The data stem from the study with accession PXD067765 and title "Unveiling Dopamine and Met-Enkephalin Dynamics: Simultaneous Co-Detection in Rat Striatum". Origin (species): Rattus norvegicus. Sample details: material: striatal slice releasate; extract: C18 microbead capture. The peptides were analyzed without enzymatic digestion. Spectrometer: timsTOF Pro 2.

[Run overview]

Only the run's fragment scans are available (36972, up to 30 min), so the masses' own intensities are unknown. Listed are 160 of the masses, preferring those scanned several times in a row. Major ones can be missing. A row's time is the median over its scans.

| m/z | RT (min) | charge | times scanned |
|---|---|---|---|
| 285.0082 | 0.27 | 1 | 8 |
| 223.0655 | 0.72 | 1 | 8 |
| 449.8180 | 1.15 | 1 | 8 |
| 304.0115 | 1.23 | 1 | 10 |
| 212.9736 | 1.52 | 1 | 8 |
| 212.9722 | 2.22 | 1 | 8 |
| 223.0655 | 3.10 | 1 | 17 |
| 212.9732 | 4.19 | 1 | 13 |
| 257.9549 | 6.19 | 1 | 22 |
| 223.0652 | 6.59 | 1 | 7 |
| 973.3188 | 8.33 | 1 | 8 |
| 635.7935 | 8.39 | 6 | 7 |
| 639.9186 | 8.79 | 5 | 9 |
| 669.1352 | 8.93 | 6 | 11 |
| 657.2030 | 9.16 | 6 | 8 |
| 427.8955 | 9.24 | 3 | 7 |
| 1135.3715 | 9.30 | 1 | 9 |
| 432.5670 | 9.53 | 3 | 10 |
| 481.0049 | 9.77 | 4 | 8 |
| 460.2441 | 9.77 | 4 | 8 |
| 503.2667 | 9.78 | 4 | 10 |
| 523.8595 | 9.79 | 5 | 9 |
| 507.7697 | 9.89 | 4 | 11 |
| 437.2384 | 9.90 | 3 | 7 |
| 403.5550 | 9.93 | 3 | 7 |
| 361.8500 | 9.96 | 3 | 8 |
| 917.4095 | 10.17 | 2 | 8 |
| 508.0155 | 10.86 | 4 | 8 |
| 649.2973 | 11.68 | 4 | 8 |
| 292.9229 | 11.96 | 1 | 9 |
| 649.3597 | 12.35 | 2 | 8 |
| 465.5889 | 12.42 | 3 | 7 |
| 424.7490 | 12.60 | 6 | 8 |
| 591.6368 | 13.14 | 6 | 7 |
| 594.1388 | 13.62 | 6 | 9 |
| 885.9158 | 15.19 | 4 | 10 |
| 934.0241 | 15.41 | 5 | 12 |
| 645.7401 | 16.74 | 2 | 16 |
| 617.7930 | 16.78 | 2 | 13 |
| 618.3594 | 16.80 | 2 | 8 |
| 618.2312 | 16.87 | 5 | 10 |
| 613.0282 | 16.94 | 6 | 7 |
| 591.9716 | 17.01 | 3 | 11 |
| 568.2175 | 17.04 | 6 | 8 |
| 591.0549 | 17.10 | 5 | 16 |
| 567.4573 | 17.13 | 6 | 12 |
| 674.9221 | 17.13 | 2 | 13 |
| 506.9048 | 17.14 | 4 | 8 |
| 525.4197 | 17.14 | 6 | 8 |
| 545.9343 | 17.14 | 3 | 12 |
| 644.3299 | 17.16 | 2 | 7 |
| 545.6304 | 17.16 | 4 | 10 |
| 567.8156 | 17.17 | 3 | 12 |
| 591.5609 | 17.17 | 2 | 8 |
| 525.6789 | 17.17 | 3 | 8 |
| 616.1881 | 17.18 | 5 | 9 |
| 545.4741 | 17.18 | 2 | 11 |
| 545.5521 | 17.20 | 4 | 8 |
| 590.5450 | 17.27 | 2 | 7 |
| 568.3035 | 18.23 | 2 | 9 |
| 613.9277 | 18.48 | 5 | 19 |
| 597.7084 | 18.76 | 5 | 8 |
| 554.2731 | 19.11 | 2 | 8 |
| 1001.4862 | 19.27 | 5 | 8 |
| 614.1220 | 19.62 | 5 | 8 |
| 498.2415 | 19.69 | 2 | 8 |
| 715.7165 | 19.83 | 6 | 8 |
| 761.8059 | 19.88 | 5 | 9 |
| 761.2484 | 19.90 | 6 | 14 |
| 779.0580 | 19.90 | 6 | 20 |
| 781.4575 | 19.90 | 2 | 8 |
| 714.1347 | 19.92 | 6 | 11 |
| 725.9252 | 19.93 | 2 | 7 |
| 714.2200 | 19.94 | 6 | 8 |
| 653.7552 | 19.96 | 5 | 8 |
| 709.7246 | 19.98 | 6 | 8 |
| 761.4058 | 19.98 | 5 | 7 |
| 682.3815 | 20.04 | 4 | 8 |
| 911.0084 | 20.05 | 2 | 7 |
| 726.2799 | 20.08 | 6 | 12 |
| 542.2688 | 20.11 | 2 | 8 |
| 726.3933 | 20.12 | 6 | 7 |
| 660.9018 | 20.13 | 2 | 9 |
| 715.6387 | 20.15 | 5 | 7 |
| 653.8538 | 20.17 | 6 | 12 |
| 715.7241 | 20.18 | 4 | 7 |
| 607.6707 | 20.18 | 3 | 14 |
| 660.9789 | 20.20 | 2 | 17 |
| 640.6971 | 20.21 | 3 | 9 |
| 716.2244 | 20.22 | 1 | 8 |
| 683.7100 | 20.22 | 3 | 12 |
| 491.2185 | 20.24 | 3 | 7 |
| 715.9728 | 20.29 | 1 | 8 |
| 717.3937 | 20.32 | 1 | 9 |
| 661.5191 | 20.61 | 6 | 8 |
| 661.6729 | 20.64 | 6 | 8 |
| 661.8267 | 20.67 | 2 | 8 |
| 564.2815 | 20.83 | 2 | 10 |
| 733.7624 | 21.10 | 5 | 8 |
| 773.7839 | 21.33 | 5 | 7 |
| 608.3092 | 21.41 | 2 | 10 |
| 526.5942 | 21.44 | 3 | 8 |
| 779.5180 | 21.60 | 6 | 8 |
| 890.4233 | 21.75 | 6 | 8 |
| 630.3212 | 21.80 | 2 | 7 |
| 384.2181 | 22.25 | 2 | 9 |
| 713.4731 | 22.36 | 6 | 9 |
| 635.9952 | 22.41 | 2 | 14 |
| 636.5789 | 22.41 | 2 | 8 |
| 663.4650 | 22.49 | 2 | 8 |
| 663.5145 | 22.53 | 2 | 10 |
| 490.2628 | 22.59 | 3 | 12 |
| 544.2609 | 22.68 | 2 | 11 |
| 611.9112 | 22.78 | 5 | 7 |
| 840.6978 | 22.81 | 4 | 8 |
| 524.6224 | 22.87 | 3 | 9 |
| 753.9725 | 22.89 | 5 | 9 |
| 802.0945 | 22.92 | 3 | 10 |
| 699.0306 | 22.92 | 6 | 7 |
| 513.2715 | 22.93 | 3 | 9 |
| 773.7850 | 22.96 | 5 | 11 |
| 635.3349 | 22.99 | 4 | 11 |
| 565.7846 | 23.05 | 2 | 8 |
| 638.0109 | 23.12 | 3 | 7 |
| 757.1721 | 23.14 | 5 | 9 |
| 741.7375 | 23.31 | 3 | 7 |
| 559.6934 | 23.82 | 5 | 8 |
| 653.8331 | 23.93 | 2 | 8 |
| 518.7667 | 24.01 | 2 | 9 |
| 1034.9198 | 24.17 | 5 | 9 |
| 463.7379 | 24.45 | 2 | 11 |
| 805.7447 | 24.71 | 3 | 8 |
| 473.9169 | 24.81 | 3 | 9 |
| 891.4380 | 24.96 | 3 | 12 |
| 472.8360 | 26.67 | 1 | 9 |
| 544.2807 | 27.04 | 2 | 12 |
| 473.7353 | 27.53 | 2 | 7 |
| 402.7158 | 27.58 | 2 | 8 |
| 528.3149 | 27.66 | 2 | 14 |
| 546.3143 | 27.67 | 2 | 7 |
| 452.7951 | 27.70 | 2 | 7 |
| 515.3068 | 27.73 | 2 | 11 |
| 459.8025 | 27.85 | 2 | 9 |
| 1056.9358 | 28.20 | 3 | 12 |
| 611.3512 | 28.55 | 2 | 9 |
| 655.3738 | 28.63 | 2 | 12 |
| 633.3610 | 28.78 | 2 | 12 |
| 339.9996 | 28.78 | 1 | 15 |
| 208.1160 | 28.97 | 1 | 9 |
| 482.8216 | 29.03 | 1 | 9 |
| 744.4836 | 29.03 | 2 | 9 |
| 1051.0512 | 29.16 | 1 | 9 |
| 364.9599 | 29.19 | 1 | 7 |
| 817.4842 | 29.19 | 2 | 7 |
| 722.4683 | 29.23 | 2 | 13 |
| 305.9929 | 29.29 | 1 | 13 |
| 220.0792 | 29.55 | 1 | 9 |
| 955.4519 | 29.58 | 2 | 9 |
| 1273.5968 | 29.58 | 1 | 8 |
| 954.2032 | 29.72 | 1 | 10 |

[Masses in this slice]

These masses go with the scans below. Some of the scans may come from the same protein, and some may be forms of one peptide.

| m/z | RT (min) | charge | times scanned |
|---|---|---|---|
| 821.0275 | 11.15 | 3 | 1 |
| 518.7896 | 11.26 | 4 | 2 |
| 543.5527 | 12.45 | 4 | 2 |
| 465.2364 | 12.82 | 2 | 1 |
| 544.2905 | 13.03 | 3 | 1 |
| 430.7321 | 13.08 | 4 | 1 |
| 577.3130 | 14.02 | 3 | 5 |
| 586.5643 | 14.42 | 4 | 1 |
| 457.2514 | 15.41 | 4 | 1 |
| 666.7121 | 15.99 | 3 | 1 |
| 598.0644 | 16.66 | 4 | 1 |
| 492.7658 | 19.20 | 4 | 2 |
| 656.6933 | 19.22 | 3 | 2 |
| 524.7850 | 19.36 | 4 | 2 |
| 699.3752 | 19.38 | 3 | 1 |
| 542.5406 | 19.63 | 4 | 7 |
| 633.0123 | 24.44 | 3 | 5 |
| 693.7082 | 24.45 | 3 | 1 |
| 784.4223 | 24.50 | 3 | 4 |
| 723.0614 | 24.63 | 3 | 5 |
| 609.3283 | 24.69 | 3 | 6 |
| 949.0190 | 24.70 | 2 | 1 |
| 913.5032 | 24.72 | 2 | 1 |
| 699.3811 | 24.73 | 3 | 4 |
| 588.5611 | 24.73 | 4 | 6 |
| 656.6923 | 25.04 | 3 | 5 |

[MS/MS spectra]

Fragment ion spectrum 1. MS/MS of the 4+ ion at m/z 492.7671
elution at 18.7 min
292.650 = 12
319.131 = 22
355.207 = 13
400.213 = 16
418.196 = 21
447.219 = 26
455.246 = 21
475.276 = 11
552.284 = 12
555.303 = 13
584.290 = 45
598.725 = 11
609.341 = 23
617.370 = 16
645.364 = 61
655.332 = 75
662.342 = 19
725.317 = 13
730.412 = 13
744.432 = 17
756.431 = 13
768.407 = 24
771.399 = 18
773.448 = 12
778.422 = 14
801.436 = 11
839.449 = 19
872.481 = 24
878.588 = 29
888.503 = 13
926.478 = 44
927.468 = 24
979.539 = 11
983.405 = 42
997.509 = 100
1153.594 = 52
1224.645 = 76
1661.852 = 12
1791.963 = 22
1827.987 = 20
Putative peptide: AAFQKVVAGVASALAHKYH
Est. probability: 0.99
Close rivals: none
Annotated peaks: y2 at 319.131 | y3 at 447.219 | y4 at 584.290 | y4++ at 292.650 | y5 at 655.332 | y6 at 768.407 | y7 at 839.449 | y8 at 926.478 | y9 at 997.509 | y11 at 1153.594 | y12 at 1224.645 | y13++ at 662.342 | y17+++ at 609.341 | b4 at 418.196 | b6 at 645.364 | b7 at 744.432 | b9 at 872.481 | y8-NH3++ at 455.246 | y9-H2O at 979.539 | y16-NH3 at 1661.852 | b4-H2O at 400.213 | a6 at 617.370 | y8 iso1 at 927.468

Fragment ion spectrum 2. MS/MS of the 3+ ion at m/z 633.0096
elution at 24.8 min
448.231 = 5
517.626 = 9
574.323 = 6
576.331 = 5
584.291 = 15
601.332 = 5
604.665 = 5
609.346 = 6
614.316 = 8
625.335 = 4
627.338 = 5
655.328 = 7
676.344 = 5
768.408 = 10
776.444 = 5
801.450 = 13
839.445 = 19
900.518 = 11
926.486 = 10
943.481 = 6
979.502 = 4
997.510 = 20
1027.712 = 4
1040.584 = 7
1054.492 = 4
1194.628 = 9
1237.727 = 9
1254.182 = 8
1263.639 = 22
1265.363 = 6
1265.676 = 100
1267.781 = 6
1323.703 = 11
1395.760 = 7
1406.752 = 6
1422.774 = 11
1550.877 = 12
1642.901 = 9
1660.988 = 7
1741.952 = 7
Relative to scan 1, the neutral mass is about 71.03 Da lighter. Recurring here: that scan's y4, y5, y6, y7, y8 and y9. Moved by the same mass: that scan's b6 to 574.323 (b5 here), b9 to 801.450 (b8 here).
Putative peptide: AFQKVVAGVASALAHKYH
Est. probability: 0.99
Close rivals: none
Annotated peaks: y4 at 584.291 | y5 at 655.328 | y6 at 768.408 | y7 at 839.445 | y8 at 926.486 | y9 at 997.510 | y13 at 1323.703 | y14 at 1422.774 | y15 at 1550.877 | y15+++ at 517.626 | b5 at 574.323 | b8 at 801.450 | b9 at 900.518 | b17 at 1741.952 | y9-H2O at 979.502 | b11-H2O at 1040.584 | p-NH3+++ at 627.338

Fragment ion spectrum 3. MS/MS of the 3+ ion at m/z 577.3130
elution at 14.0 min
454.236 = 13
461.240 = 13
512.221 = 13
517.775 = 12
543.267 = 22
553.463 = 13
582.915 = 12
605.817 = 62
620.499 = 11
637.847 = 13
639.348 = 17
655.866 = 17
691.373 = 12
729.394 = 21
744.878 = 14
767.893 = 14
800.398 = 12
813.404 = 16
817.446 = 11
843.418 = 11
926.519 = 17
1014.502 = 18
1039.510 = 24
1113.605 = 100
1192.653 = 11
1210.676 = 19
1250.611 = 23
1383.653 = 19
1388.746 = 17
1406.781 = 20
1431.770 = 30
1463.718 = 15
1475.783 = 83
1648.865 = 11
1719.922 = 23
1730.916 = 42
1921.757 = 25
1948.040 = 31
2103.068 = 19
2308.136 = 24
Putative peptide: PPEPVPPPRAAPAPTHV
Est. probability: 0.90
Close rivals: none
Annotated peaks: y11 at 1113.605 | y12 at 1210.676 | y14 at 1406.781 | b13++ at 639.348 | b15 at 1475.783 | y12-H2O at 1192.653 | y14-H2O at 1388.746 | b15-H2O++ at 729.394

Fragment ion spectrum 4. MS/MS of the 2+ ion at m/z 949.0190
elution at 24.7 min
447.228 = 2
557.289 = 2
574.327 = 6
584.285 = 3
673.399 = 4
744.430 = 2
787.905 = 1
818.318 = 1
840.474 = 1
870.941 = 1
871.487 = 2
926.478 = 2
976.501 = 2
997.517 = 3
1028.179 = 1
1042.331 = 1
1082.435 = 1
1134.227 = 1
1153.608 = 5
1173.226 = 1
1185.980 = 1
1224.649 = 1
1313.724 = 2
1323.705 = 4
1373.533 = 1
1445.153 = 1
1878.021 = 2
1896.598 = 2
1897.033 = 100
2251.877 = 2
The same neutral mass as scan 2, at another charge and at about the same time. Shared peaks include that scan's b5, y4, y8, y9 and y13.
Putative peptide: AFQKVVAGVASALAHKYH
Est. probability: 0.90
Close rivals: none
Annotated peaks: y3 at 447.228 | y4 at 584.285 | y8 at 926.478 | y9 at 997.517 | y11 at 1153.608 | y12 at 1224.649 | y13 at 1323.705 | b5 at 574.327 | b6 at 673.399 | b7 at 744.430 | b14 at 1313.724 | b17++ at 871.487 | b5-NH3 at 557.289 | p at 1897.033

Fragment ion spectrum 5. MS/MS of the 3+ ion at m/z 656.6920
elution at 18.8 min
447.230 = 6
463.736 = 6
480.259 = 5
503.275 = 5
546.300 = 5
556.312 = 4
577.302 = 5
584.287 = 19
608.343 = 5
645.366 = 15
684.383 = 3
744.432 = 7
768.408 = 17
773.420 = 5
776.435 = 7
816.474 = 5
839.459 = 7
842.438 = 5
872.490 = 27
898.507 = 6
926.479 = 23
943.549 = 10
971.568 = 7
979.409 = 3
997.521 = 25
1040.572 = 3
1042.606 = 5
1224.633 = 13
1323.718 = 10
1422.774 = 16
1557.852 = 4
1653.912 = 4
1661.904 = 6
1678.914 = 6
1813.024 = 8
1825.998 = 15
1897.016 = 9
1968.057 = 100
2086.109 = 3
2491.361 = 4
The same neutral mass as scan 1, in a different charge state and at about the same time. The peaks in common include scan 1's b9, y3, y4, y6, y7, y8, y9 and y12.
Putative peptide: AAFQKVVAGVASALAHKYH
Est. probability: 0.99
Close rivals: none
Annotated peaks: y3 at 447.230 | y4 at 584.287 | y6 at 768.408 | y7 at 839.459 | y8 at 926.479 | y8++ at 463.736 | y9 at 997.521 | y11++ at 577.302 | y12 at 1224.633 | y13 at 1323.718 | y14 at 1422.774 | y16 at 1678.914 | y17 at 1825.998 | y18 at 1897.016 | b5 at 546.300 | b6 at 645.366 | b7 at 744.432 | b9 at 872.490 | b10 at 971.568 | b11 at 1042.606 | b18 at 1813.024 | y16-NH3 at 1661.904 | b12-H2O++ at 556.312 | b15-NH3++ at 684.383 | b17-H2O++ at 816.474 | b18-NH3++ at 898.507 | p at 1968.057

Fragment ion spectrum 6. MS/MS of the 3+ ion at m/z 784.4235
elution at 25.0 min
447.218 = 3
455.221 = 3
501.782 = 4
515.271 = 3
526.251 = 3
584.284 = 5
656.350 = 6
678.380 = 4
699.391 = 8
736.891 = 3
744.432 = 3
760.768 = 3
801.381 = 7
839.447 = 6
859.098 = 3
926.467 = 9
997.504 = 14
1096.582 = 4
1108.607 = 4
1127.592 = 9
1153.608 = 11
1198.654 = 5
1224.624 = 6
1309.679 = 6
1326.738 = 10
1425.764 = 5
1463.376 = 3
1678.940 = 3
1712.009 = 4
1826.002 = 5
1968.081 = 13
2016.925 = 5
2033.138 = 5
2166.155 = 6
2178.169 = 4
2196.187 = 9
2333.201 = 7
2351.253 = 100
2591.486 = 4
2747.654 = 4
Relative to scan 5, this peptide measures about 383.19 Da heavier. Recurring here: that scan's y4, y7, y8, y9, y12, y16 and y17. Shifted by that mass: that scan's b18 to 2196.187 (b22 here).
Putative peptide: PSAQAAFQKVVAGVASALAHKYH
Est. probability: 0.99
Close rivals: none
Annotated peaks: y3 at 447.218 | y4 at 584.284 | y7 at 839.447 | y8 at 926.467 | y9 at 997.504 | y10 at 1096.582 | y11 at 1153.608 | y12 at 1224.624 | y16 at 1678.940 | y17 at 1826.002 | y19 at 1968.081 | b5 at 455.221 | b6 at 526.251 | b8 at 801.381 | b11 at 1127.592 | b12 at 1198.654 | b15 at 1425.764 | b21 at 2033.138 | b22 at 2196.187 | b22-H2O at 2178.169 | p at 2351.253

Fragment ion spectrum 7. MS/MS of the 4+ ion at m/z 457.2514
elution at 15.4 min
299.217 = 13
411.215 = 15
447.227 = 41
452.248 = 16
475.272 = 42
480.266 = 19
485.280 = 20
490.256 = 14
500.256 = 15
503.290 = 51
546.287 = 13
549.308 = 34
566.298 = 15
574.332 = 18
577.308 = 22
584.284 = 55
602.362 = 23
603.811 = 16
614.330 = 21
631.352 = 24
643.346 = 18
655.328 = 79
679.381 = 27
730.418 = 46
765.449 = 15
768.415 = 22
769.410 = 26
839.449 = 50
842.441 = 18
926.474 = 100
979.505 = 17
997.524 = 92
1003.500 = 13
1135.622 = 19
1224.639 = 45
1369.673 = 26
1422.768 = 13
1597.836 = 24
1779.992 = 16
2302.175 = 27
Against scan 2, the neutral mass is about 71.03 Da lighter. The peaks in common include scan 2's y4, y5, y6, y7, y8, y9 and y14. Shifted by that mass: that scan's b5 to 503.290 (b4 here), b8 to 730.418 (b7 here).
Putative peptide: FQKVVAGVASALAHKYH
Est. probability: 0.99
Close rivals: none
Annotated peaks: y3 at 447.227 | y4 at 584.284 | y5 at 655.328 | y6 at 768.415 | y7 at 839.449 | y8 at 926.474 | y9 at 997.524 | y11++ at 577.308 | y12 at 1224.639 | y14 at 1422.768 | b4 at 503.290 | b5 at 602.362 | b7 at 730.418 | y9-H2O at 979.505 | y9-H2O++ at 490.256 | y11-H2O at 1135.622 | y12-H2O++ at 603.811 | b4-H2O at 485.280 | int AHKY at 500.256

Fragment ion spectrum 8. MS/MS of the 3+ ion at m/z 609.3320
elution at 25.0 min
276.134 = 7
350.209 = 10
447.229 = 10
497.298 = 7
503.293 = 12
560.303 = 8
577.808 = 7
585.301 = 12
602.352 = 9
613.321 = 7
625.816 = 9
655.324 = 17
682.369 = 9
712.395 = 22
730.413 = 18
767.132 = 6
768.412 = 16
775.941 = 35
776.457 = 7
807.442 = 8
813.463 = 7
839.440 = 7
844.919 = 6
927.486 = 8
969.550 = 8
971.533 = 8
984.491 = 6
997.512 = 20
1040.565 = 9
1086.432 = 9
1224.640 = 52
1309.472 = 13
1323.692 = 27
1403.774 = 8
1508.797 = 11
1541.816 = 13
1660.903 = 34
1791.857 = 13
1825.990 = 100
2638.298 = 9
The same neutral mass as scan 7, at another charge, but 10 min later. The peaks in common include scan 7's b5, b7, y3, y5, y6, y7, y9 and y12.
Putative peptide: FQKVVAGVASALAHKYH
Est. probability: 0.99
Close rivals: none
Annotated peaks: y3 at 447.229 | y5 at 655.324 | y6 at 768.412 | y7 at 839.440 | y9 at 997.512 | y12 at 1224.640 | y13 at 1323.692 | y15++ at 775.941 | b2 at 276.134 | b4 at 503.293 | b5 at 602.352 | b7 at 730.413 | y16-H2O at 1660.903 | b7-H2O at 712.395 | b10-H2O at 969.550 | b11-H2O at 1040.565 | b12-NH3++ at 577.808 | p at 1825.990

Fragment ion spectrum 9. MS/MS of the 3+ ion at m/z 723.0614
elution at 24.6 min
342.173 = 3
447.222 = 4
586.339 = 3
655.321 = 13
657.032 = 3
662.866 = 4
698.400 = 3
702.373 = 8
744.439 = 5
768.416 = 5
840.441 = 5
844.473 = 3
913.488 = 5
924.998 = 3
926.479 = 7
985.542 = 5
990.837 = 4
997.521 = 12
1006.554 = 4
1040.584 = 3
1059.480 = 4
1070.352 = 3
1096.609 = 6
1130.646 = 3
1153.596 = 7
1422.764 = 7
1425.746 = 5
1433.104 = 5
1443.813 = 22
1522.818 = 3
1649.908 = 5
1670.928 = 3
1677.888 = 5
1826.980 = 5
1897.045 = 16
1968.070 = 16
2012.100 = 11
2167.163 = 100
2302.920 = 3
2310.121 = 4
Relative to scan 6, the neutral mass is about 184.09 Da lighter. The peaks in common include scan 6's y3, y8, y9, y11 and y19. Shifted by that mass: that scan's b6 to 342.173 (b4 here), b22 to 2012.100 (b20 here).
Putative peptide: AQAAFQKVVAGVASALAHKYH
Est. probability: 0.99
Close rivals: none
Annotated peaks: y3 at 447.222 | y5 at 655.321 | y6 at 768.416 | y8 at 926.479 | y9 at 997.521 | y10 at 1096.609 | y11 at 1153.596 | y14 at 1422.764 | y17++ at 913.488 | y18 at 1897.045 | y19 at 1968.070 | b4 at 342.173 | b8 at 844.473 | b19++ at 924.998 | b20 at 2012.100 | b20++ at 1006.554 | p at 2167.163

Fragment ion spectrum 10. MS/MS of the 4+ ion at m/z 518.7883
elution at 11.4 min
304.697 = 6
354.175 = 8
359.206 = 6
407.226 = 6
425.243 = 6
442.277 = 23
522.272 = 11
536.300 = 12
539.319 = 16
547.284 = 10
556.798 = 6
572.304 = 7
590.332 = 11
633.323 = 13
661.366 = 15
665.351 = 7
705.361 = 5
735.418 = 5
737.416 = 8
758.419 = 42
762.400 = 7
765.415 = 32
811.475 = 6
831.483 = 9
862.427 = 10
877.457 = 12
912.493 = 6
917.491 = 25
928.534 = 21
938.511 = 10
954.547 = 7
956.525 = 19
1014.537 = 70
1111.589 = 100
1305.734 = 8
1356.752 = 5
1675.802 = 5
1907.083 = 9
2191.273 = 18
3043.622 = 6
Putative peptide: KKNAPPEPVPPPRAAPAPTH
Est. probability: 0.90
Close rivals: none
Annotated peaks: y3 at 354.175 | y5 at 522.272 | y9 at 917.491 | y10 at 1014.537 | y11 at 1111.589 | b4 at 442.277 | b5 at 539.319 | b7 at 765.415 | y11-H2O++ at 547.284 | y15-H2O++ at 758.419 | b4-NH3 at 425.243 | a7 at 737.416 | int PPPRAA at 590.332

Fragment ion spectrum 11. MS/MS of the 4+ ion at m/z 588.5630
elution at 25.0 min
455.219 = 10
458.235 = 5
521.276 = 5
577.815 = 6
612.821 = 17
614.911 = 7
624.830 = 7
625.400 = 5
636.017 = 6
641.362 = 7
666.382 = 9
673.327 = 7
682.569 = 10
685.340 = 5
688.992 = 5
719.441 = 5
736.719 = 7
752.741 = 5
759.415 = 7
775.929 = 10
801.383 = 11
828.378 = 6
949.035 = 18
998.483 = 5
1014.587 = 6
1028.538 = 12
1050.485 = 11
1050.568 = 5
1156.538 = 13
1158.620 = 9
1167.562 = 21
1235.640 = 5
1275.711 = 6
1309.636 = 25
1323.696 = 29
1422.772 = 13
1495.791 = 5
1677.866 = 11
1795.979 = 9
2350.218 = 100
Compared with scan 5, the neutral mass is about 383.17 Da heavier. Shared peaks include scan 5's y13 and y14. Shifted by that mass: scan 5's b6 to 1028.538 (b10 here).
Putative peptide: PSAQAAFQKVVAGVASALAHKYH
Est. probability: 0.90
Close rivals: none
Annotated peaks: y12++ at 612.821 | y13 at 1323.696 | y14 at 1422.772 | y15++ at 775.929 | y18++ at 949.035 | b5 at 455.219 | b7 at 673.327 | b8 at 801.383 | b10 at 1028.538 | b16-NH3 at 1495.791

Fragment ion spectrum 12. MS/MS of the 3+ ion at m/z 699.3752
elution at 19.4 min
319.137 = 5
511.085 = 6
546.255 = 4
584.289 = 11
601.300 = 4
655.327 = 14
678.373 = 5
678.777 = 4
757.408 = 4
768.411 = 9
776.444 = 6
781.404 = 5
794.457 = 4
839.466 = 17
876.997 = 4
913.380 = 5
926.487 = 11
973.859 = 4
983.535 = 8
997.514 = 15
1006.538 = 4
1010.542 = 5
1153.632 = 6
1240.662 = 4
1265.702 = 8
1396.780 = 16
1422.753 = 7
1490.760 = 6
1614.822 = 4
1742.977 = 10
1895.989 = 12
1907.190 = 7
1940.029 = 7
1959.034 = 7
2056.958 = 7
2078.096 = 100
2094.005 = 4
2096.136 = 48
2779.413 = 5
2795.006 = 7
Against scan 9, the neutral mass is about 71.06 Da lighter. Recurring here: scan 9's y5, y6, y8, y9 and y14.
Putative peptide: QAAFQKVVAGVASALAHKYH
Est. probability: 0.99
Close rivals: none
Annotated peaks: y2 at 319.137 | y4 at 584.289 | y5 at 655.327 | y6 at 768.411 | y7 at 839.466 | y8 at 926.487 | y9 at 997.514 | y11 at 1153.632 | y14 at 1422.753 | b5 at 546.255 | b10-NH3 at 983.535 | b13-NH3 at 1240.662 | p at 2096.136

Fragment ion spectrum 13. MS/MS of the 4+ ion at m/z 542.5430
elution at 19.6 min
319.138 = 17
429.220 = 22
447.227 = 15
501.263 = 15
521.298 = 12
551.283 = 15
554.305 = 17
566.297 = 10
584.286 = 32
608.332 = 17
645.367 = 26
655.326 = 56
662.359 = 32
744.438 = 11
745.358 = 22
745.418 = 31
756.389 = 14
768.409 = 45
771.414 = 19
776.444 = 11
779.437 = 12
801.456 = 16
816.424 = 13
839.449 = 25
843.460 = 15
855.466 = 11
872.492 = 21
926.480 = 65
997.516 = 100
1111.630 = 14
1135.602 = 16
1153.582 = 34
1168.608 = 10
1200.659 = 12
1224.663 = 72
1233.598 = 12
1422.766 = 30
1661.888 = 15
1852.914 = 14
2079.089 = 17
The same neutral mass as scan 9, in a different charge state, but 5 min earlier. The peaks in common include scan 9's y3, y5, y6, y8, y9 and y14.
Putative peptide: AQAAFQKVVAGVASALAHKYH
Est. probability: 0.99
Close rivals: none
Annotated peaks: y2 at 319.138 | y3 at 447.227 | y4 at 584.286 | y5 at 655.326 | y6 at 768.409 | y7 at 839.449 | y8 at 926.480 | y9 at 997.516 | y13++ at 662.359 | y14 at 1422.766 | y3-H2O at 429.220 | y11-H2O at 1135.602 | y16-NH3 at 1661.888 | y20-NH3 at 2079.089

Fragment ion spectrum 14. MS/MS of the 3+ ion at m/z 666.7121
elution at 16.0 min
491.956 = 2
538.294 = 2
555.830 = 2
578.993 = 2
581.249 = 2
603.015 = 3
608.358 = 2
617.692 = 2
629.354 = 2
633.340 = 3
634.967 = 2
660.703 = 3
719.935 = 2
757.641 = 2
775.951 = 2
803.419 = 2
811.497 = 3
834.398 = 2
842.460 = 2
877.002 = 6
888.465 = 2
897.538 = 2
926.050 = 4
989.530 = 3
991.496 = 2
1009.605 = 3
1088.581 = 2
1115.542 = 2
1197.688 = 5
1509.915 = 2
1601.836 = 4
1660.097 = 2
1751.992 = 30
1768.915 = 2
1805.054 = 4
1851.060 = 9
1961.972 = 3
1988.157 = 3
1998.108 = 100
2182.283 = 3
Putative peptide: LPQRKSSLVTSKLAGGQVE
Est. probability: 0.90
Close rivals: none
Annotated peaks: y9 at 888.465 | y10 at 989.530 | y11 at 1088.581 | b9 at 1009.605 | b10++ at 555.830 | b11 at 1197.688 | b13++ at 719.935 | b14 at 1509.915 | b17 at 1751.992 | b18 at 1851.060 | b18++ at 926.050 | p-H2O+++ at 660.703 | p at 1998.108

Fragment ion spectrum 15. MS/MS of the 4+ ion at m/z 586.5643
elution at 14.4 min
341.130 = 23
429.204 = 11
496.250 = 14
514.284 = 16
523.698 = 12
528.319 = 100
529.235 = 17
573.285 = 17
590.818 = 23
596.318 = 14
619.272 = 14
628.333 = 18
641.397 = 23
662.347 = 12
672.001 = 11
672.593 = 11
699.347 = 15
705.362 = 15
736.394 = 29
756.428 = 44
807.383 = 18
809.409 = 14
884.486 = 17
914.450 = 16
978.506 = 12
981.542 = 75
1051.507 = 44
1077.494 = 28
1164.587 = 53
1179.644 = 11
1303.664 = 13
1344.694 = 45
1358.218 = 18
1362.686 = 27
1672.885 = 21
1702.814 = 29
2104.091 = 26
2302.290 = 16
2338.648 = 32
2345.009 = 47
Putative peptide: ADKNLVTGDHIPTPQDLPQRK
Est. probability: 0.90
Close rivals: none
Annotated peaks: y4 at 528.319 | y5 at 641.397 | y6 at 756.428 | y7 at 884.486 | y8 at 981.542 | y10 at 1179.644 | b4 at 429.204 | b9 at 914.450 | b10 at 1051.507 | b11 at 1164.587 | b13 at 1362.686 | b16 at 1702.814

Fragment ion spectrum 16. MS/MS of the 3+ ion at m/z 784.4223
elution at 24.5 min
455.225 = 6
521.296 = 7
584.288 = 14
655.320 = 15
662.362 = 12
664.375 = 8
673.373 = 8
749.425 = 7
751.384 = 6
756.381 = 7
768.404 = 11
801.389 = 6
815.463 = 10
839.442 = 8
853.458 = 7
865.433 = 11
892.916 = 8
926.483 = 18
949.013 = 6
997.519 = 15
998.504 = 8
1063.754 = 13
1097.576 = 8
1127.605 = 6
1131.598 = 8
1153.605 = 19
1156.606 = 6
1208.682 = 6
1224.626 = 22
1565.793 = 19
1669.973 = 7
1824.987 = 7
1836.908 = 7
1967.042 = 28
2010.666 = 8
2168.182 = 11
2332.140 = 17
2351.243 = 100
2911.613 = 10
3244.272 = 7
Same precursor as scan 6. Recurring here: that scan's b8, b11, y4, y7, y8, y9, y11 and y12.
Putative peptide: PSAQAAFQKVVAGVASALAHKYH
Est. probability: 0.99
Close rivals: none
Annotated peaks: y4 at 584.288 | y5 at 655.320 | y6 at 768.404 | y7 at 839.442 | y8 at 926.483 | y9 at 997.519 | y11 at 1153.605 | y12 at 1224.626 | y13++ at 662.362 | y18++ at 949.013 | b5 at 455.225 | b8 at 801.389 | b11 at 1127.605 | y6-NH3 at 751.384 | b17-H2O at 1565.793 | p at 2351.243

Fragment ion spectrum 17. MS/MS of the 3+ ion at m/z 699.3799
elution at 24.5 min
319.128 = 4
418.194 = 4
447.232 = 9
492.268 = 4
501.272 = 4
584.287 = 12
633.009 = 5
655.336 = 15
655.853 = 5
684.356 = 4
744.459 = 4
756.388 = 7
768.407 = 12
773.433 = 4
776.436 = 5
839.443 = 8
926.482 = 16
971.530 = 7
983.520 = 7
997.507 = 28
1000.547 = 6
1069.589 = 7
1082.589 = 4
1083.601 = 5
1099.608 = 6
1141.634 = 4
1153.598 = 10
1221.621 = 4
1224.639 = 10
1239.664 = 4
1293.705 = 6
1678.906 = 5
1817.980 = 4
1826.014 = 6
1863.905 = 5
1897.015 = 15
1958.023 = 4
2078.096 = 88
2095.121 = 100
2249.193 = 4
Same precursor as scan 12, but 5 min later. The peaks in common include that scan's y2, y4, y5, y6, y8 and y9.
Putative peptide: QAAFQKVVAGVASALAHKYH
Est. probability: 0.99
Close rivals: none
Annotated peaks: y2 at 319.128 | y3 at 447.232 | y4 at 584.287 | y5 at 655.336 | y6 at 768.407 | y7 at 839.443 | y8 at 926.482 | y9 at 997.507 | y11 at 1153.598 | y12 at 1224.639 | y16 at 1678.906 | y17 at 1826.014 | y18 at 1897.015 | y18+++ at 633.009 | b4 at 418.194 | b7 at 773.433 | b10 at 1000.547 | b11 at 1099.608 | b7-NH3 at 756.388 | b10-NH3 at 983.520 | b10-NH3++ at 492.268 | b11-NH3 at 1082.589 | b13-H2O at 1239.664 | b14-H2O++ at 655.853 | b11-NH3 iso1 at 1083.601

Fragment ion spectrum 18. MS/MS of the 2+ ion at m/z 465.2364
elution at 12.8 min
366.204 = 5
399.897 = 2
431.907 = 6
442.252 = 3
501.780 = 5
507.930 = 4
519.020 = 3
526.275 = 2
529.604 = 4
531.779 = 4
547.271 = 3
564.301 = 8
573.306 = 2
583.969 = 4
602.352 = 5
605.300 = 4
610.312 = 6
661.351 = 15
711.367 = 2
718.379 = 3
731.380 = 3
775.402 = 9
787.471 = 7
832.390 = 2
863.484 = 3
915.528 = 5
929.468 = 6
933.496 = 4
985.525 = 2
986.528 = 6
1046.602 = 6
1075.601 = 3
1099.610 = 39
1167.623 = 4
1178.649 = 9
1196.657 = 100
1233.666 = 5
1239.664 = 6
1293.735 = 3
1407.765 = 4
Putative peptide: GPGGPPTPLH
Est. probability: 0.90
Close rivals: none
Annotated peaks: y3 at 366.204 | y5 at 564.301 | y7 at 718.379 | y8 at 775.402 | b8 at 661.351 | p at 929.468

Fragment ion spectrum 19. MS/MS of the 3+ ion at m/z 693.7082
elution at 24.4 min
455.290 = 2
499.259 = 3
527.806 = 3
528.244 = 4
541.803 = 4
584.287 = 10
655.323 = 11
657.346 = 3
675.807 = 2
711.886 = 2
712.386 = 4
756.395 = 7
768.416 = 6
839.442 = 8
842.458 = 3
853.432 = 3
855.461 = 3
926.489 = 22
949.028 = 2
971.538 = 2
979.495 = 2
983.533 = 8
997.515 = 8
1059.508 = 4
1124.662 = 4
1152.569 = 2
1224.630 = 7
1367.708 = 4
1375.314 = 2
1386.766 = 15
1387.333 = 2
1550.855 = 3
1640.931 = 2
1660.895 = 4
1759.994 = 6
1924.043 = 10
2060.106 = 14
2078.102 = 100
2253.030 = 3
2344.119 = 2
Against scan 12, this peptide measures about 17.00 Da lighter. Shared peaks include scan 12's y4, y5, y6 and y9.
Putative peptide: [Gln->pyro-Glu]-QAAFQKVVAGVASALAHKYH
Est. probability: 0.99
Close rivals: none
Annotated peaks: y4 at 584.287 | y5 at 655.323 | y6 at 768.416 | y7 at 839.442 | y9 at 997.515 | y9++ at 499.259 | y12 at 1224.630 | y14++ at 711.886 | y15 at 1550.855 | y18++ at 949.028 | b6 at 657.346 | b7 at 756.395 | b8 at 855.461 | b9 at 926.489 | b10 at 983.533 | b11++ at 541.803 | b19 at 1924.043 | y9-H2O at 979.495 | y16-H2O at 1660.895 | int QKVV at 455.290

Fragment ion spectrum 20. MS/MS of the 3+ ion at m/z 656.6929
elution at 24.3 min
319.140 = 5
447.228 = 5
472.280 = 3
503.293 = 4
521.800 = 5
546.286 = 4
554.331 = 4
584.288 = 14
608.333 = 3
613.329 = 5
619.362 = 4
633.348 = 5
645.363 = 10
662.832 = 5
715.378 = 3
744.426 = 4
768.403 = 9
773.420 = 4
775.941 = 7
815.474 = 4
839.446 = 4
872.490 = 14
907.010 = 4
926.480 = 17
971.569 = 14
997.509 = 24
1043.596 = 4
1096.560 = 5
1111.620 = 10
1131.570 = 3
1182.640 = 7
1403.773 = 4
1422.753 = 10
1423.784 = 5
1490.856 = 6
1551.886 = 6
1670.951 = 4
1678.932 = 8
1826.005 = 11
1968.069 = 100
The same precursor as scan 5, but 5 min later. Shared peaks include that scan's y4, y6, y7, y8, y9, y14, y16 and y17.
Putative peptide: AAFQKVVAGVASALAHKYH
Est. probability: 0.99
Close rivals: none
Annotated peaks: y2 at 319.140 | y3 at 447.228 | y4 at 584.288 | y6 at 768.403 | y7 at 839.446 | y8 at 926.480 | y9 at 997.509 | y10 at 1096.560 | y14 at 1422.753 | y15++ at 775.941 | y16 at 1678.932 | y17 at 1826.005 | b5 at 546.286 | b6 at 645.363 | b7 at 744.426 | b8 at 815.474 | b9 at 872.490 | b10 at 971.569 | b11++ at 521.800 | b18++ at 907.010 | b12-H2O at 1111.620 | b13-H2O at 1182.640 | p at 1968.069 | int FQKV at 503.293

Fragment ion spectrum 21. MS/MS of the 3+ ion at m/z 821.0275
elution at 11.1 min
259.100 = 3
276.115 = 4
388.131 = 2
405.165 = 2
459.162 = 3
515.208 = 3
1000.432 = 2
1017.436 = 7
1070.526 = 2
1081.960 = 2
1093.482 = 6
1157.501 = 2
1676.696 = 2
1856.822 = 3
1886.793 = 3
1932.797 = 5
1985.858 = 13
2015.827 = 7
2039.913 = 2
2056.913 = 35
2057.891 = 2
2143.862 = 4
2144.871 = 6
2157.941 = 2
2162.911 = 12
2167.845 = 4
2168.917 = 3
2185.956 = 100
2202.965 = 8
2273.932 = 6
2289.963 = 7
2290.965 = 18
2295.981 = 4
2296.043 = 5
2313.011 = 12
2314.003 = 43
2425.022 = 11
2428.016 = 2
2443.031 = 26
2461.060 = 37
Putative peptide: GLQETQQERENEREEEAEQE
Est. probability: 0.99
Close rivals: none
Annotated peaks: y2 at 276.115 | y3 at 405.165 | y13 at 1676.696 | y15 at 1932.797 | y16++ at 1017.436 | y17 at 2162.911 | y17++ at 1081.960 | y18 at 2290.965 | b9 at 1070.526 | b15 at 1856.822 | b16 at 1985.858 | b17 at 2056.913 | b18 at 2185.956 | b18++ at 1093.482 | b19 at 2314.003 | b19++ at 1157.501 | y2-NH3 at 259.100 | y3-NH3 at 388.131 | y4-NH3 at 459.162 | y16-H2O at 2015.827 | y17-H2O at 2144.871 | y18-NH3 at 2273.932 | b17-NH3 at 2039.913 | b18-NH3 at 2168.917 | b19-H2O at 2295.981 | a18 at 2157.941 | p at 2461.060 | b17 iso1 at 2057.891

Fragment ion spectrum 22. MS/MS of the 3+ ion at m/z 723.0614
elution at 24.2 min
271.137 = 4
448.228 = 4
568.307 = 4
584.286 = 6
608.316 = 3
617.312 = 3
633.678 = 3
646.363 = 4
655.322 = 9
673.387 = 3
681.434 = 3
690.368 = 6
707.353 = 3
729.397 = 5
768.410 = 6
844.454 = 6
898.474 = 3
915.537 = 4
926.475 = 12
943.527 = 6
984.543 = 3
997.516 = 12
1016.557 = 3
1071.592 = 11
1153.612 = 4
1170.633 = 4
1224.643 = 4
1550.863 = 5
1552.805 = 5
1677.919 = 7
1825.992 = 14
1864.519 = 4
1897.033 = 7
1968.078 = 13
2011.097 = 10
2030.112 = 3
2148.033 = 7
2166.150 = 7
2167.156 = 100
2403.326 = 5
Same precursor as scan 9 and at about the same time. Shared peaks include scan 9's b8, y5, y6, y8, y9, y11, y18 and y19.
Putative peptide: AQAAFQKVVAGVASALAHKYH
Est. probability: 0.99
Close rivals: none
Annotated peaks: y4 at 584.286 | y5 at 655.322 | y6 at 768.410 | y8 at 926.475 | y9 at 997.516 | y11 at 1153.612 | y12 at 1224.643 | y15 at 1550.863 | y17 at 1825.992 | y18 at 1897.033 | y19 at 1968.078 | y19++ at 984.543 | b3 at 271.137 | b6 at 617.312 | b8 at 844.454 | b9 at 943.527 | b11 at 1071.592 | b12 at 1170.633 | y11-H2O++ at 568.307 | a9 at 915.537 | p at 2167.156

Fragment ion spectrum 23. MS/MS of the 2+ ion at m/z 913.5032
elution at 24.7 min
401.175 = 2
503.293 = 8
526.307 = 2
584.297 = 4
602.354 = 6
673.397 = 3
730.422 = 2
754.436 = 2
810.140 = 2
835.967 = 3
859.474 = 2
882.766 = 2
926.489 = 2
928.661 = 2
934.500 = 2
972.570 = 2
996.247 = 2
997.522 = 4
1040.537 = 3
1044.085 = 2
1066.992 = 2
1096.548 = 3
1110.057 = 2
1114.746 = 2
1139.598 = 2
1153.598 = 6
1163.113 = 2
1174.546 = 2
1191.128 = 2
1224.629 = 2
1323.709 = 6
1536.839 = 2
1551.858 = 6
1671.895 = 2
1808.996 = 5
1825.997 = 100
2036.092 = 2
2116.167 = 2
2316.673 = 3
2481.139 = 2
The same neutral mass as scan 7, in a different charge state, but 9 min later. Shared peaks include that scan's b4, b5, b7, y4, y8, y9 and y12.
Putative peptide: FQKVVAGVASALAHKYH
Est. probability: 0.99
Close rivals: none
Annotated peaks: y4 at 584.297 | y8 at 926.489 | y9 at 997.522 | y11 at 1153.598 | y12 at 1224.629 | y13 at 1323.709 | b4 at 503.293 | b5 at 602.354 | b6 at 673.397 | b7 at 730.422 | b15++ at 754.436 | b16++ at 835.967 | p at 1825.997

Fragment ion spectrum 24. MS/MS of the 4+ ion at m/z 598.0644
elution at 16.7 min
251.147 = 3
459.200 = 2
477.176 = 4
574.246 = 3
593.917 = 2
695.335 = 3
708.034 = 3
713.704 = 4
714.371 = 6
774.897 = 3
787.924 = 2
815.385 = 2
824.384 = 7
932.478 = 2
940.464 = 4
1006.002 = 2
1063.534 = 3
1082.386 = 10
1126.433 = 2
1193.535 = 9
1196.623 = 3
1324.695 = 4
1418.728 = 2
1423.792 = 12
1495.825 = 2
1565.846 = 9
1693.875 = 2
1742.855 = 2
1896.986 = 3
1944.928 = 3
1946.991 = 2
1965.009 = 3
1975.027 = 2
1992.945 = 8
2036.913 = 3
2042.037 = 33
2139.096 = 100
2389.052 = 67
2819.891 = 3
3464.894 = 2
Putative peptide: HLPPSYEAAVKSELNRYSSLK
Est. probability: 0.90
Close rivals: none
Annotated peaks: y10 at 1196.623 | y11 at 1324.695 | y12 at 1423.792 | y14 at 1565.846 | y17 at 1944.928 | y18 at 2042.037 | y19 at 2139.096 | y19+++ at 713.704 | b2 at 251.147 | b6 at 695.335 | b7 at 824.384 | y14-NH3++ at 774.897 | int PPSYE at 574.246

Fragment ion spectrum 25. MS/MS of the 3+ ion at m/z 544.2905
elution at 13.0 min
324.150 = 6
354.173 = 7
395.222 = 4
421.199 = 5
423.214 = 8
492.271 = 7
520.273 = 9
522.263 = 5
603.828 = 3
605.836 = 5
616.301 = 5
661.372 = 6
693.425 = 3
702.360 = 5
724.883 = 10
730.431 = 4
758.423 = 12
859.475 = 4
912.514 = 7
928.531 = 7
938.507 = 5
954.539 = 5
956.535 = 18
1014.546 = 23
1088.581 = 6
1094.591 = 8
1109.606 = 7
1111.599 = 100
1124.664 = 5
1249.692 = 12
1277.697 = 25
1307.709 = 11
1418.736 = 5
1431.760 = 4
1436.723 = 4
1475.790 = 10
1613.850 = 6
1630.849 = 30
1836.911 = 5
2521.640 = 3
Compared with scan 3, this peptide measures about 99.07 Da lighter. The peaks in common include that scan's b15. Shifted by that mass: scan 3's y11 to 1014.546 (y10 here), y12 to 1111.599 (y11 here), y14 to 1307.709 (y13 here).
Putative peptide: PPEPVPPPRAAPAPTH
Est. probability: 0.99
Close rivals: none
Annotated peaks: y3 at 354.173 | y5 at 522.263 | y10 at 1014.546 | y11 at 1111.599 | y12++ at 605.836 | y13 at 1307.709 | y14 at 1436.723 | b3 at 324.150 | b4 at 421.199 | b5 at 520.273 | b11 at 1109.606 | b12++ at 603.828 | b13 at 1277.697 | b15 at 1475.790 | y11-NH3 at 1094.591 | y14-H2O at 1418.736 | a5 at 492.271 | a13 at 1249.692 | p at 1630.849 | int PEPV at 423.214

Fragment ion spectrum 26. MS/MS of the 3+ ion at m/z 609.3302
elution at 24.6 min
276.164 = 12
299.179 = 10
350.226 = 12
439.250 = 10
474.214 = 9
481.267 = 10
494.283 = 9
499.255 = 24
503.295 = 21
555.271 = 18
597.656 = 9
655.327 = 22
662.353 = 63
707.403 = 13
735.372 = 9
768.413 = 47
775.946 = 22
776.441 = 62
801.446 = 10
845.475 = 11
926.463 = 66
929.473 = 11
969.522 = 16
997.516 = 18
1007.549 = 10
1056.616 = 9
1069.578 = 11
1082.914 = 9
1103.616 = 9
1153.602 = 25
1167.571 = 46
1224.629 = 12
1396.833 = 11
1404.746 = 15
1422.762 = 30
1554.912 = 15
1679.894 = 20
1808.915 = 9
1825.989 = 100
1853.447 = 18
The same precursor as scan 8 and at about the same time. Shared peaks include that scan's b4, y5, y6, y9, y12 and y15++.
Putative peptide: FQKVVAGVASALAHKYH
Est. probability: 0.99
Close rivals: none
Annotated peaks: y5 at 655.327 | y6 at 768.413 | y8 at 926.463 | y9 at 997.516 | y9++ at 499.255 | y11 at 1153.602 | y12 at 1224.629 | y13++ at 662.353 | y14 at 1422.762 | y15++ at 775.946 | b4 at 503.295 | b10++ at 494.283 | y14-H2O at 1404.746 | b10-H2O at 969.522 | p at 1825.989

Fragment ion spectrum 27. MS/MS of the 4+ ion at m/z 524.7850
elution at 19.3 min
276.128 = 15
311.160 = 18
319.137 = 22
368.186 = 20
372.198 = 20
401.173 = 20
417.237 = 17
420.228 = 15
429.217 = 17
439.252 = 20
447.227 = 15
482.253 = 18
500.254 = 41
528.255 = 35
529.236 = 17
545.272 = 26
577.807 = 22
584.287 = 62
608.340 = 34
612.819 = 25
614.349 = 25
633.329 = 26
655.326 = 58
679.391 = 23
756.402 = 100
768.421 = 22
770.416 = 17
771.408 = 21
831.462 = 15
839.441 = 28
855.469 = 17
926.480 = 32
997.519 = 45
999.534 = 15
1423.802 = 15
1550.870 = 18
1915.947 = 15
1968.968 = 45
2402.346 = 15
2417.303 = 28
The same neutral mass as scan 17, at another charge, but 5 min earlier. The peaks in common include scan 17's y2, y3, y4, y5, y6, y7, y8 and y9.
Putative peptide: QAAFQKVVAGVASALAHKYH
Est. probability: 0.99
Close rivals: none
Annotated peaks: y2 at 319.137 | y3 at 447.227 | y4 at 584.287 | y5 at 655.326 | y6 at 768.421 | y7 at 839.441 | y7++ at 420.228 | y8 at 926.480 | y9 at 997.519 | y12++ at 612.819 | y15 at 1550.870 | y3-H2O at 429.217 | y16-NH3++ at 831.462 | b4-NH3 at 401.173 | b5-H2O at 528.255 | b5-NH3 at 529.236 | b7-NH3 at 756.402 | b8-NH3 at 855.469 | b15-H2O at 1423.802 | int FQ at 276.128 | int AHKY at 500.254

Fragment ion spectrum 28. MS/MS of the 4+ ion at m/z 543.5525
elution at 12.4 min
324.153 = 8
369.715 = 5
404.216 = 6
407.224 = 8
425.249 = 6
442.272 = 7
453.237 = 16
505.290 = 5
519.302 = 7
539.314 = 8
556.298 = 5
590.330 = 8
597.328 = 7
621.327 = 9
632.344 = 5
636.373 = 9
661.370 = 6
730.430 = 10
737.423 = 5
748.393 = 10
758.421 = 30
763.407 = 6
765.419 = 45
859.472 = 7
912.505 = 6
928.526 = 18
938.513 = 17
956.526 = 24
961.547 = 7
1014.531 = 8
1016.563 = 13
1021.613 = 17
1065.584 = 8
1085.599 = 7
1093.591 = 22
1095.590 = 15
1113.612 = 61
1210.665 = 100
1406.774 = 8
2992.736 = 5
Relative to scan 10, this peptide measures about 99.06 Da heavier. The peaks in common include scan 10's b4, b5 and b7. Moved by the same mass: scan 10's y3 to 453.237 (y4 here), y5 to 621.327 (y6 here), y9 to 1016.563 (y10 here), y10 to 1113.612 (y11 here), y11 to 1210.665 (y12 here).
Putative peptide: KKNAPPEPVPPPRAAPAPTHV
Est. probability: 0.99
Close rivals: none
Annotated peaks: y4 at 453.237 | y6 at 621.327 | y8 at 763.407 | y10 at 1016.563 | y11 at 1113.612 | y12 at 1210.665 | y12+++ at 404.216 | y14 at 1406.774 | b4 at 442.272 | b5 at 539.314 | b6 at 636.373 | b7 at 765.419 | b9 at 961.547 | y11-H2O at 1095.590 | y12-NH3++ at 597.328 | b4-NH3 at 425.249 | b7-NH3 at 748.393 | a7 at 737.423 | int PPE at 324.153 | int PPPRA at 519.302 | int PPPRAA at 590.330

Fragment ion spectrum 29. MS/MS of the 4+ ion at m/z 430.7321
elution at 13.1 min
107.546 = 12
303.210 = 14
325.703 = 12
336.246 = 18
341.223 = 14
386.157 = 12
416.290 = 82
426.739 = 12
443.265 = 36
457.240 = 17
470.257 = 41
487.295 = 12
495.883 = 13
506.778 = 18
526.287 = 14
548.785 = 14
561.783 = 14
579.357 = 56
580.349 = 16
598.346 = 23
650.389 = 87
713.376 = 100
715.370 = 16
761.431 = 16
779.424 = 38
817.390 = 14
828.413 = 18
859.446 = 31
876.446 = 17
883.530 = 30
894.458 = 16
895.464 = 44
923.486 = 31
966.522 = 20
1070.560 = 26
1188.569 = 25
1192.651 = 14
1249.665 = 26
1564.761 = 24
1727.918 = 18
Putative peptide: RLAEKDLDEAYLKR
Est. probability: 0.99
Close rivals: none
Annotated peaks: y2 at 303.210 | y3 at 416.290 | y4 at 579.357 | y5 at 650.389 | y5++ at 325.703 | y6 at 779.424 | y7 at 894.458 | y9++ at 561.783 | b3 at 341.223 | b4 at 470.257 | b5 at 598.346 | b6 at 713.376 | b9 at 1070.560 | y6-H2O at 761.431 | y7-H2O at 876.446 | b5-H2O at 580.349 | b8-H2O at 923.486

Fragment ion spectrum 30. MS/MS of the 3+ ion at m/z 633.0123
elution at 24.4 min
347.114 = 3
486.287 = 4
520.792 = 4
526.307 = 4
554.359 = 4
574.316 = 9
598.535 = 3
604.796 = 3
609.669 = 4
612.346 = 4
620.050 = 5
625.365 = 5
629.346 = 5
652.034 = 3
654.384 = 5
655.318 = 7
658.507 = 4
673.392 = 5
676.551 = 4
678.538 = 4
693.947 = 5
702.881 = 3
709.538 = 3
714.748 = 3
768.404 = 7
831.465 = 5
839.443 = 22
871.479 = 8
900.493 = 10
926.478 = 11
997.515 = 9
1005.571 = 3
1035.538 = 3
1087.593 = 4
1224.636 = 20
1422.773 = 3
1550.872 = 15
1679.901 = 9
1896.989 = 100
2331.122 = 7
Same precursor as scan 2 and at about the same time. Shared peaks include that scan's b5, y5, y6, y7, y8, y9, y14 and y15.
Putative peptide: AFQKVVAGVASALAHKYH
Est. probability: 0.99
Close rivals: none
Annotated peaks: y5 at 655.318 | y6 at 768.404 | y7 at 839.443 | y8 at 926.478 | y9 at 997.515 | y12 at 1224.636 | y14 at 1422.773 | y15 at 1550.872 | b5 at 574.316 | b6 at 673.392 | b10++ at 486.287 | b17++ at 871.479 | y14-H2O++ at 702.881 | y16-NH3++ at 831.465 | b11-H2O++ at 520.792

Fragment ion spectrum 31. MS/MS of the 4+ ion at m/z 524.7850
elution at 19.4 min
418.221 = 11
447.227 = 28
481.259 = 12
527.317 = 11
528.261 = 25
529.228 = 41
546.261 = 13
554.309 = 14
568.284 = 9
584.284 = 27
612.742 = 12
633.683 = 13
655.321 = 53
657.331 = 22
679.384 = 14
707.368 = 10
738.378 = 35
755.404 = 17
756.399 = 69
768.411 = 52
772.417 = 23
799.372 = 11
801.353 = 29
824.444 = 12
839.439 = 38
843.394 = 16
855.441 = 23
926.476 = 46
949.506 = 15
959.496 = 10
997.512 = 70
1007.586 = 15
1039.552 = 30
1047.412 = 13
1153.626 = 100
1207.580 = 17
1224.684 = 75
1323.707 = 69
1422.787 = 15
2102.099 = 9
Same precursor as scan 27 and at about the same time. Shared peaks include that scan's y3, y4, y5, y6, y7, y8 and y9.
Putative peptide: QAAFQKVVAGVASALAHKYH
Est. probability: 0.99
Close rivals: none
Annotated peaks: y3 at 447.227 | y4 at 584.284 | y5 at 655.321 | y6 at 768.411 | y7 at 839.439 | y8 at 926.476 | y9 at 997.512 | y11 at 1153.626 | y12 at 1224.684 | y13 at 1323.707 | y14 at 1422.787 | b4 at 418.221 | b5 at 546.261 | y11-H2O++ at 568.284 | y12-NH3 at 1207.580 | b5-H2O at 528.261 | b5-NH3 at 529.228 | b6-NH3 at 657.331 | b7-H2O at 755.404 | b7-NH3 at 756.399 | b8-NH3 at 855.441

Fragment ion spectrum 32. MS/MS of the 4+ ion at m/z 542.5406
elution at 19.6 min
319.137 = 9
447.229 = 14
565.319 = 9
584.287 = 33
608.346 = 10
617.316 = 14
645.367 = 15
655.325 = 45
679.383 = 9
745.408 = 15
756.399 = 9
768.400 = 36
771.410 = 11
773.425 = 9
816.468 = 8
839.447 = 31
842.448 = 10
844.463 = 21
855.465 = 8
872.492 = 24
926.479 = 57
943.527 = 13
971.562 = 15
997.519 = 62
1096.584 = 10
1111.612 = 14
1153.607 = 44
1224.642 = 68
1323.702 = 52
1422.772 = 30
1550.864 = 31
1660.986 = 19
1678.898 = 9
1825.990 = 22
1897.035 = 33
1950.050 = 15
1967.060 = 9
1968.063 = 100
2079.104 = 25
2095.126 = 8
Same precursor as scan 13 and at about the same time. The peaks in common include scan 13's y3, y4, y5, y6, y7, y8, y9 and y14.
Putative peptide: AQAAFQKVVAGVASALAHKYH
Est. probability: 0.99
Close rivals: none
Annotated peaks: y2 at 319.137 | y3 at 447.229 | y4 at 584.287 | y5 at 655.325 | y6 at 768.400 | y7 at 839.447 | y8 at 926.479 | y9 at 997.519 | y10 at 1096.584 | y11 at 1153.607 | y12 at 1224.642 | y13 at 1323.702 | y14 at 1422.772 | y15 at 1550.864 | y16 at 1678.898 | y17 at 1825.990 | y18 at 1897.035 | y19 at 1968.063 | b7 at 745.408 | b8 at 844.463 | b9 at 943.527 | y19-H2O at 1950.050 | y20-NH3 at 2079.104 | a8 at 816.468

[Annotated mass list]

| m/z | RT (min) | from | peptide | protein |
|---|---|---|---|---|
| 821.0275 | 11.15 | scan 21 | GLQETQQERENEREEEAEQE | Vgf |
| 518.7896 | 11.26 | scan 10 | KKNAPPEPVPPPRAAPAPTH | Vgf |
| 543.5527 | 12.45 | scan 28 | KKNAPPEPVPPPRAAPAPTHV | Vgf |
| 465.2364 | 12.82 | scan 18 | GPGGPPTPLH | Shisa7 |
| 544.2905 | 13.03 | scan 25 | PPEPVPPPRAAPAPTH | Vgf |
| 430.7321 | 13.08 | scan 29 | RLAEKDLDEAYLKR | Shisa7 |
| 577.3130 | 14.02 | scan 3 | PPEPVPPPRAAPAPTHV | Vgf |
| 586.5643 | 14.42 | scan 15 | ADKNLVTGDHIPTPQDLPQRK | Ensa |
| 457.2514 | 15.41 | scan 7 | FQKVVAGVASALAHKYH | Hbb (or a close relative) |
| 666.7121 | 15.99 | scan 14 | LPQRKSSLVTSKLAGGQVE | Ensa |
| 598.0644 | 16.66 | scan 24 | HLPPSYEAAVKSELNRYSSLK | Shisa7 |
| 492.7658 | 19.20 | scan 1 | AAFQKVVAGVASALAHKYH | Hbb (or a close relative) |
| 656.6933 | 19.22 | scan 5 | AAFQKVVAGVASALAHKYH | Hbb (or a close relative) |
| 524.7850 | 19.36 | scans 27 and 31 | QAAFQKVVAGVASALAHKYH | Hbb (or a close relative) |
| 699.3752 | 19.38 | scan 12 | QAAFQKVVAGVASALAHKYH | Hbb (or a close relative) |
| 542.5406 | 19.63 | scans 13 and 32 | AQAAFQKVVAGVASALAHKYH | Hbb (or a close relative) |
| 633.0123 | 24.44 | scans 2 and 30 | AFQKVVAGVASALAHKYH | Hbb (or a close relative) |
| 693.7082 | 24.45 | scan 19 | [Gln->pyro-Glu]-QAAFQKVVAGVASALAHKYH | Hbb (or a close relative) |
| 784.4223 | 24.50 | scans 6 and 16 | PSAQAAFQKVVAGVASALAHKYH | a variant or close relative of Hbb |
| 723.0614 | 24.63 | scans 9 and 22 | AQAAFQKVVAGVASALAHKYH | Hbb (or a close relative) |
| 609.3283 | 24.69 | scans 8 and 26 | FQKVVAGVASALAHKYH | Hbb (or a close relative) |
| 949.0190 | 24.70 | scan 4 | AFQKVVAGVASALAHKYH | Hbb (or a close relative) |
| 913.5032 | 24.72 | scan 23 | FQKVVAGVASALAHKYH | Hbb (or a close relative) |
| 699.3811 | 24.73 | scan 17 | QAAFQKVVAGVASALAHKYH | Hbb (or a close relative) |
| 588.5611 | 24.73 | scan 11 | PSAQAAFQKVVAGVASALAHKYH | a variant or close relative of Hbb |
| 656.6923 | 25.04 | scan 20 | AAFQKVVAGVASALAHKYH | Hbb (or a close relative) |

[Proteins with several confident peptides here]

- Scans 1, 2, 4, 5, 6, 7, 8, 9, 11, 12, 13, 16, 17, 19, 20, 22, 23, 26, 27, 30, 31 and 32: 6 peptides of Hemoglobin subunit beta-1 (Hbb, P02091) or of its close relatives.
- Scans 3, 10, 21, 25 and 28: 5 peptides of Neurosecretory protein VGF (Vgf, P20156). These scans cover residues 353-372 and 487-507 of its 617 residues.
- Scans 14 and 15: 2 peptides of Alpha-endosulfine (Ensa, P60841). These scans cover residues 87-121 of its 121 residues.
- Scans 18, 24 and 29: 3 peptides of Shisa family member 7 (Shisa7, D3ZPJ0). These scans cover residues 323-357 and 478-487 of its 558 residues.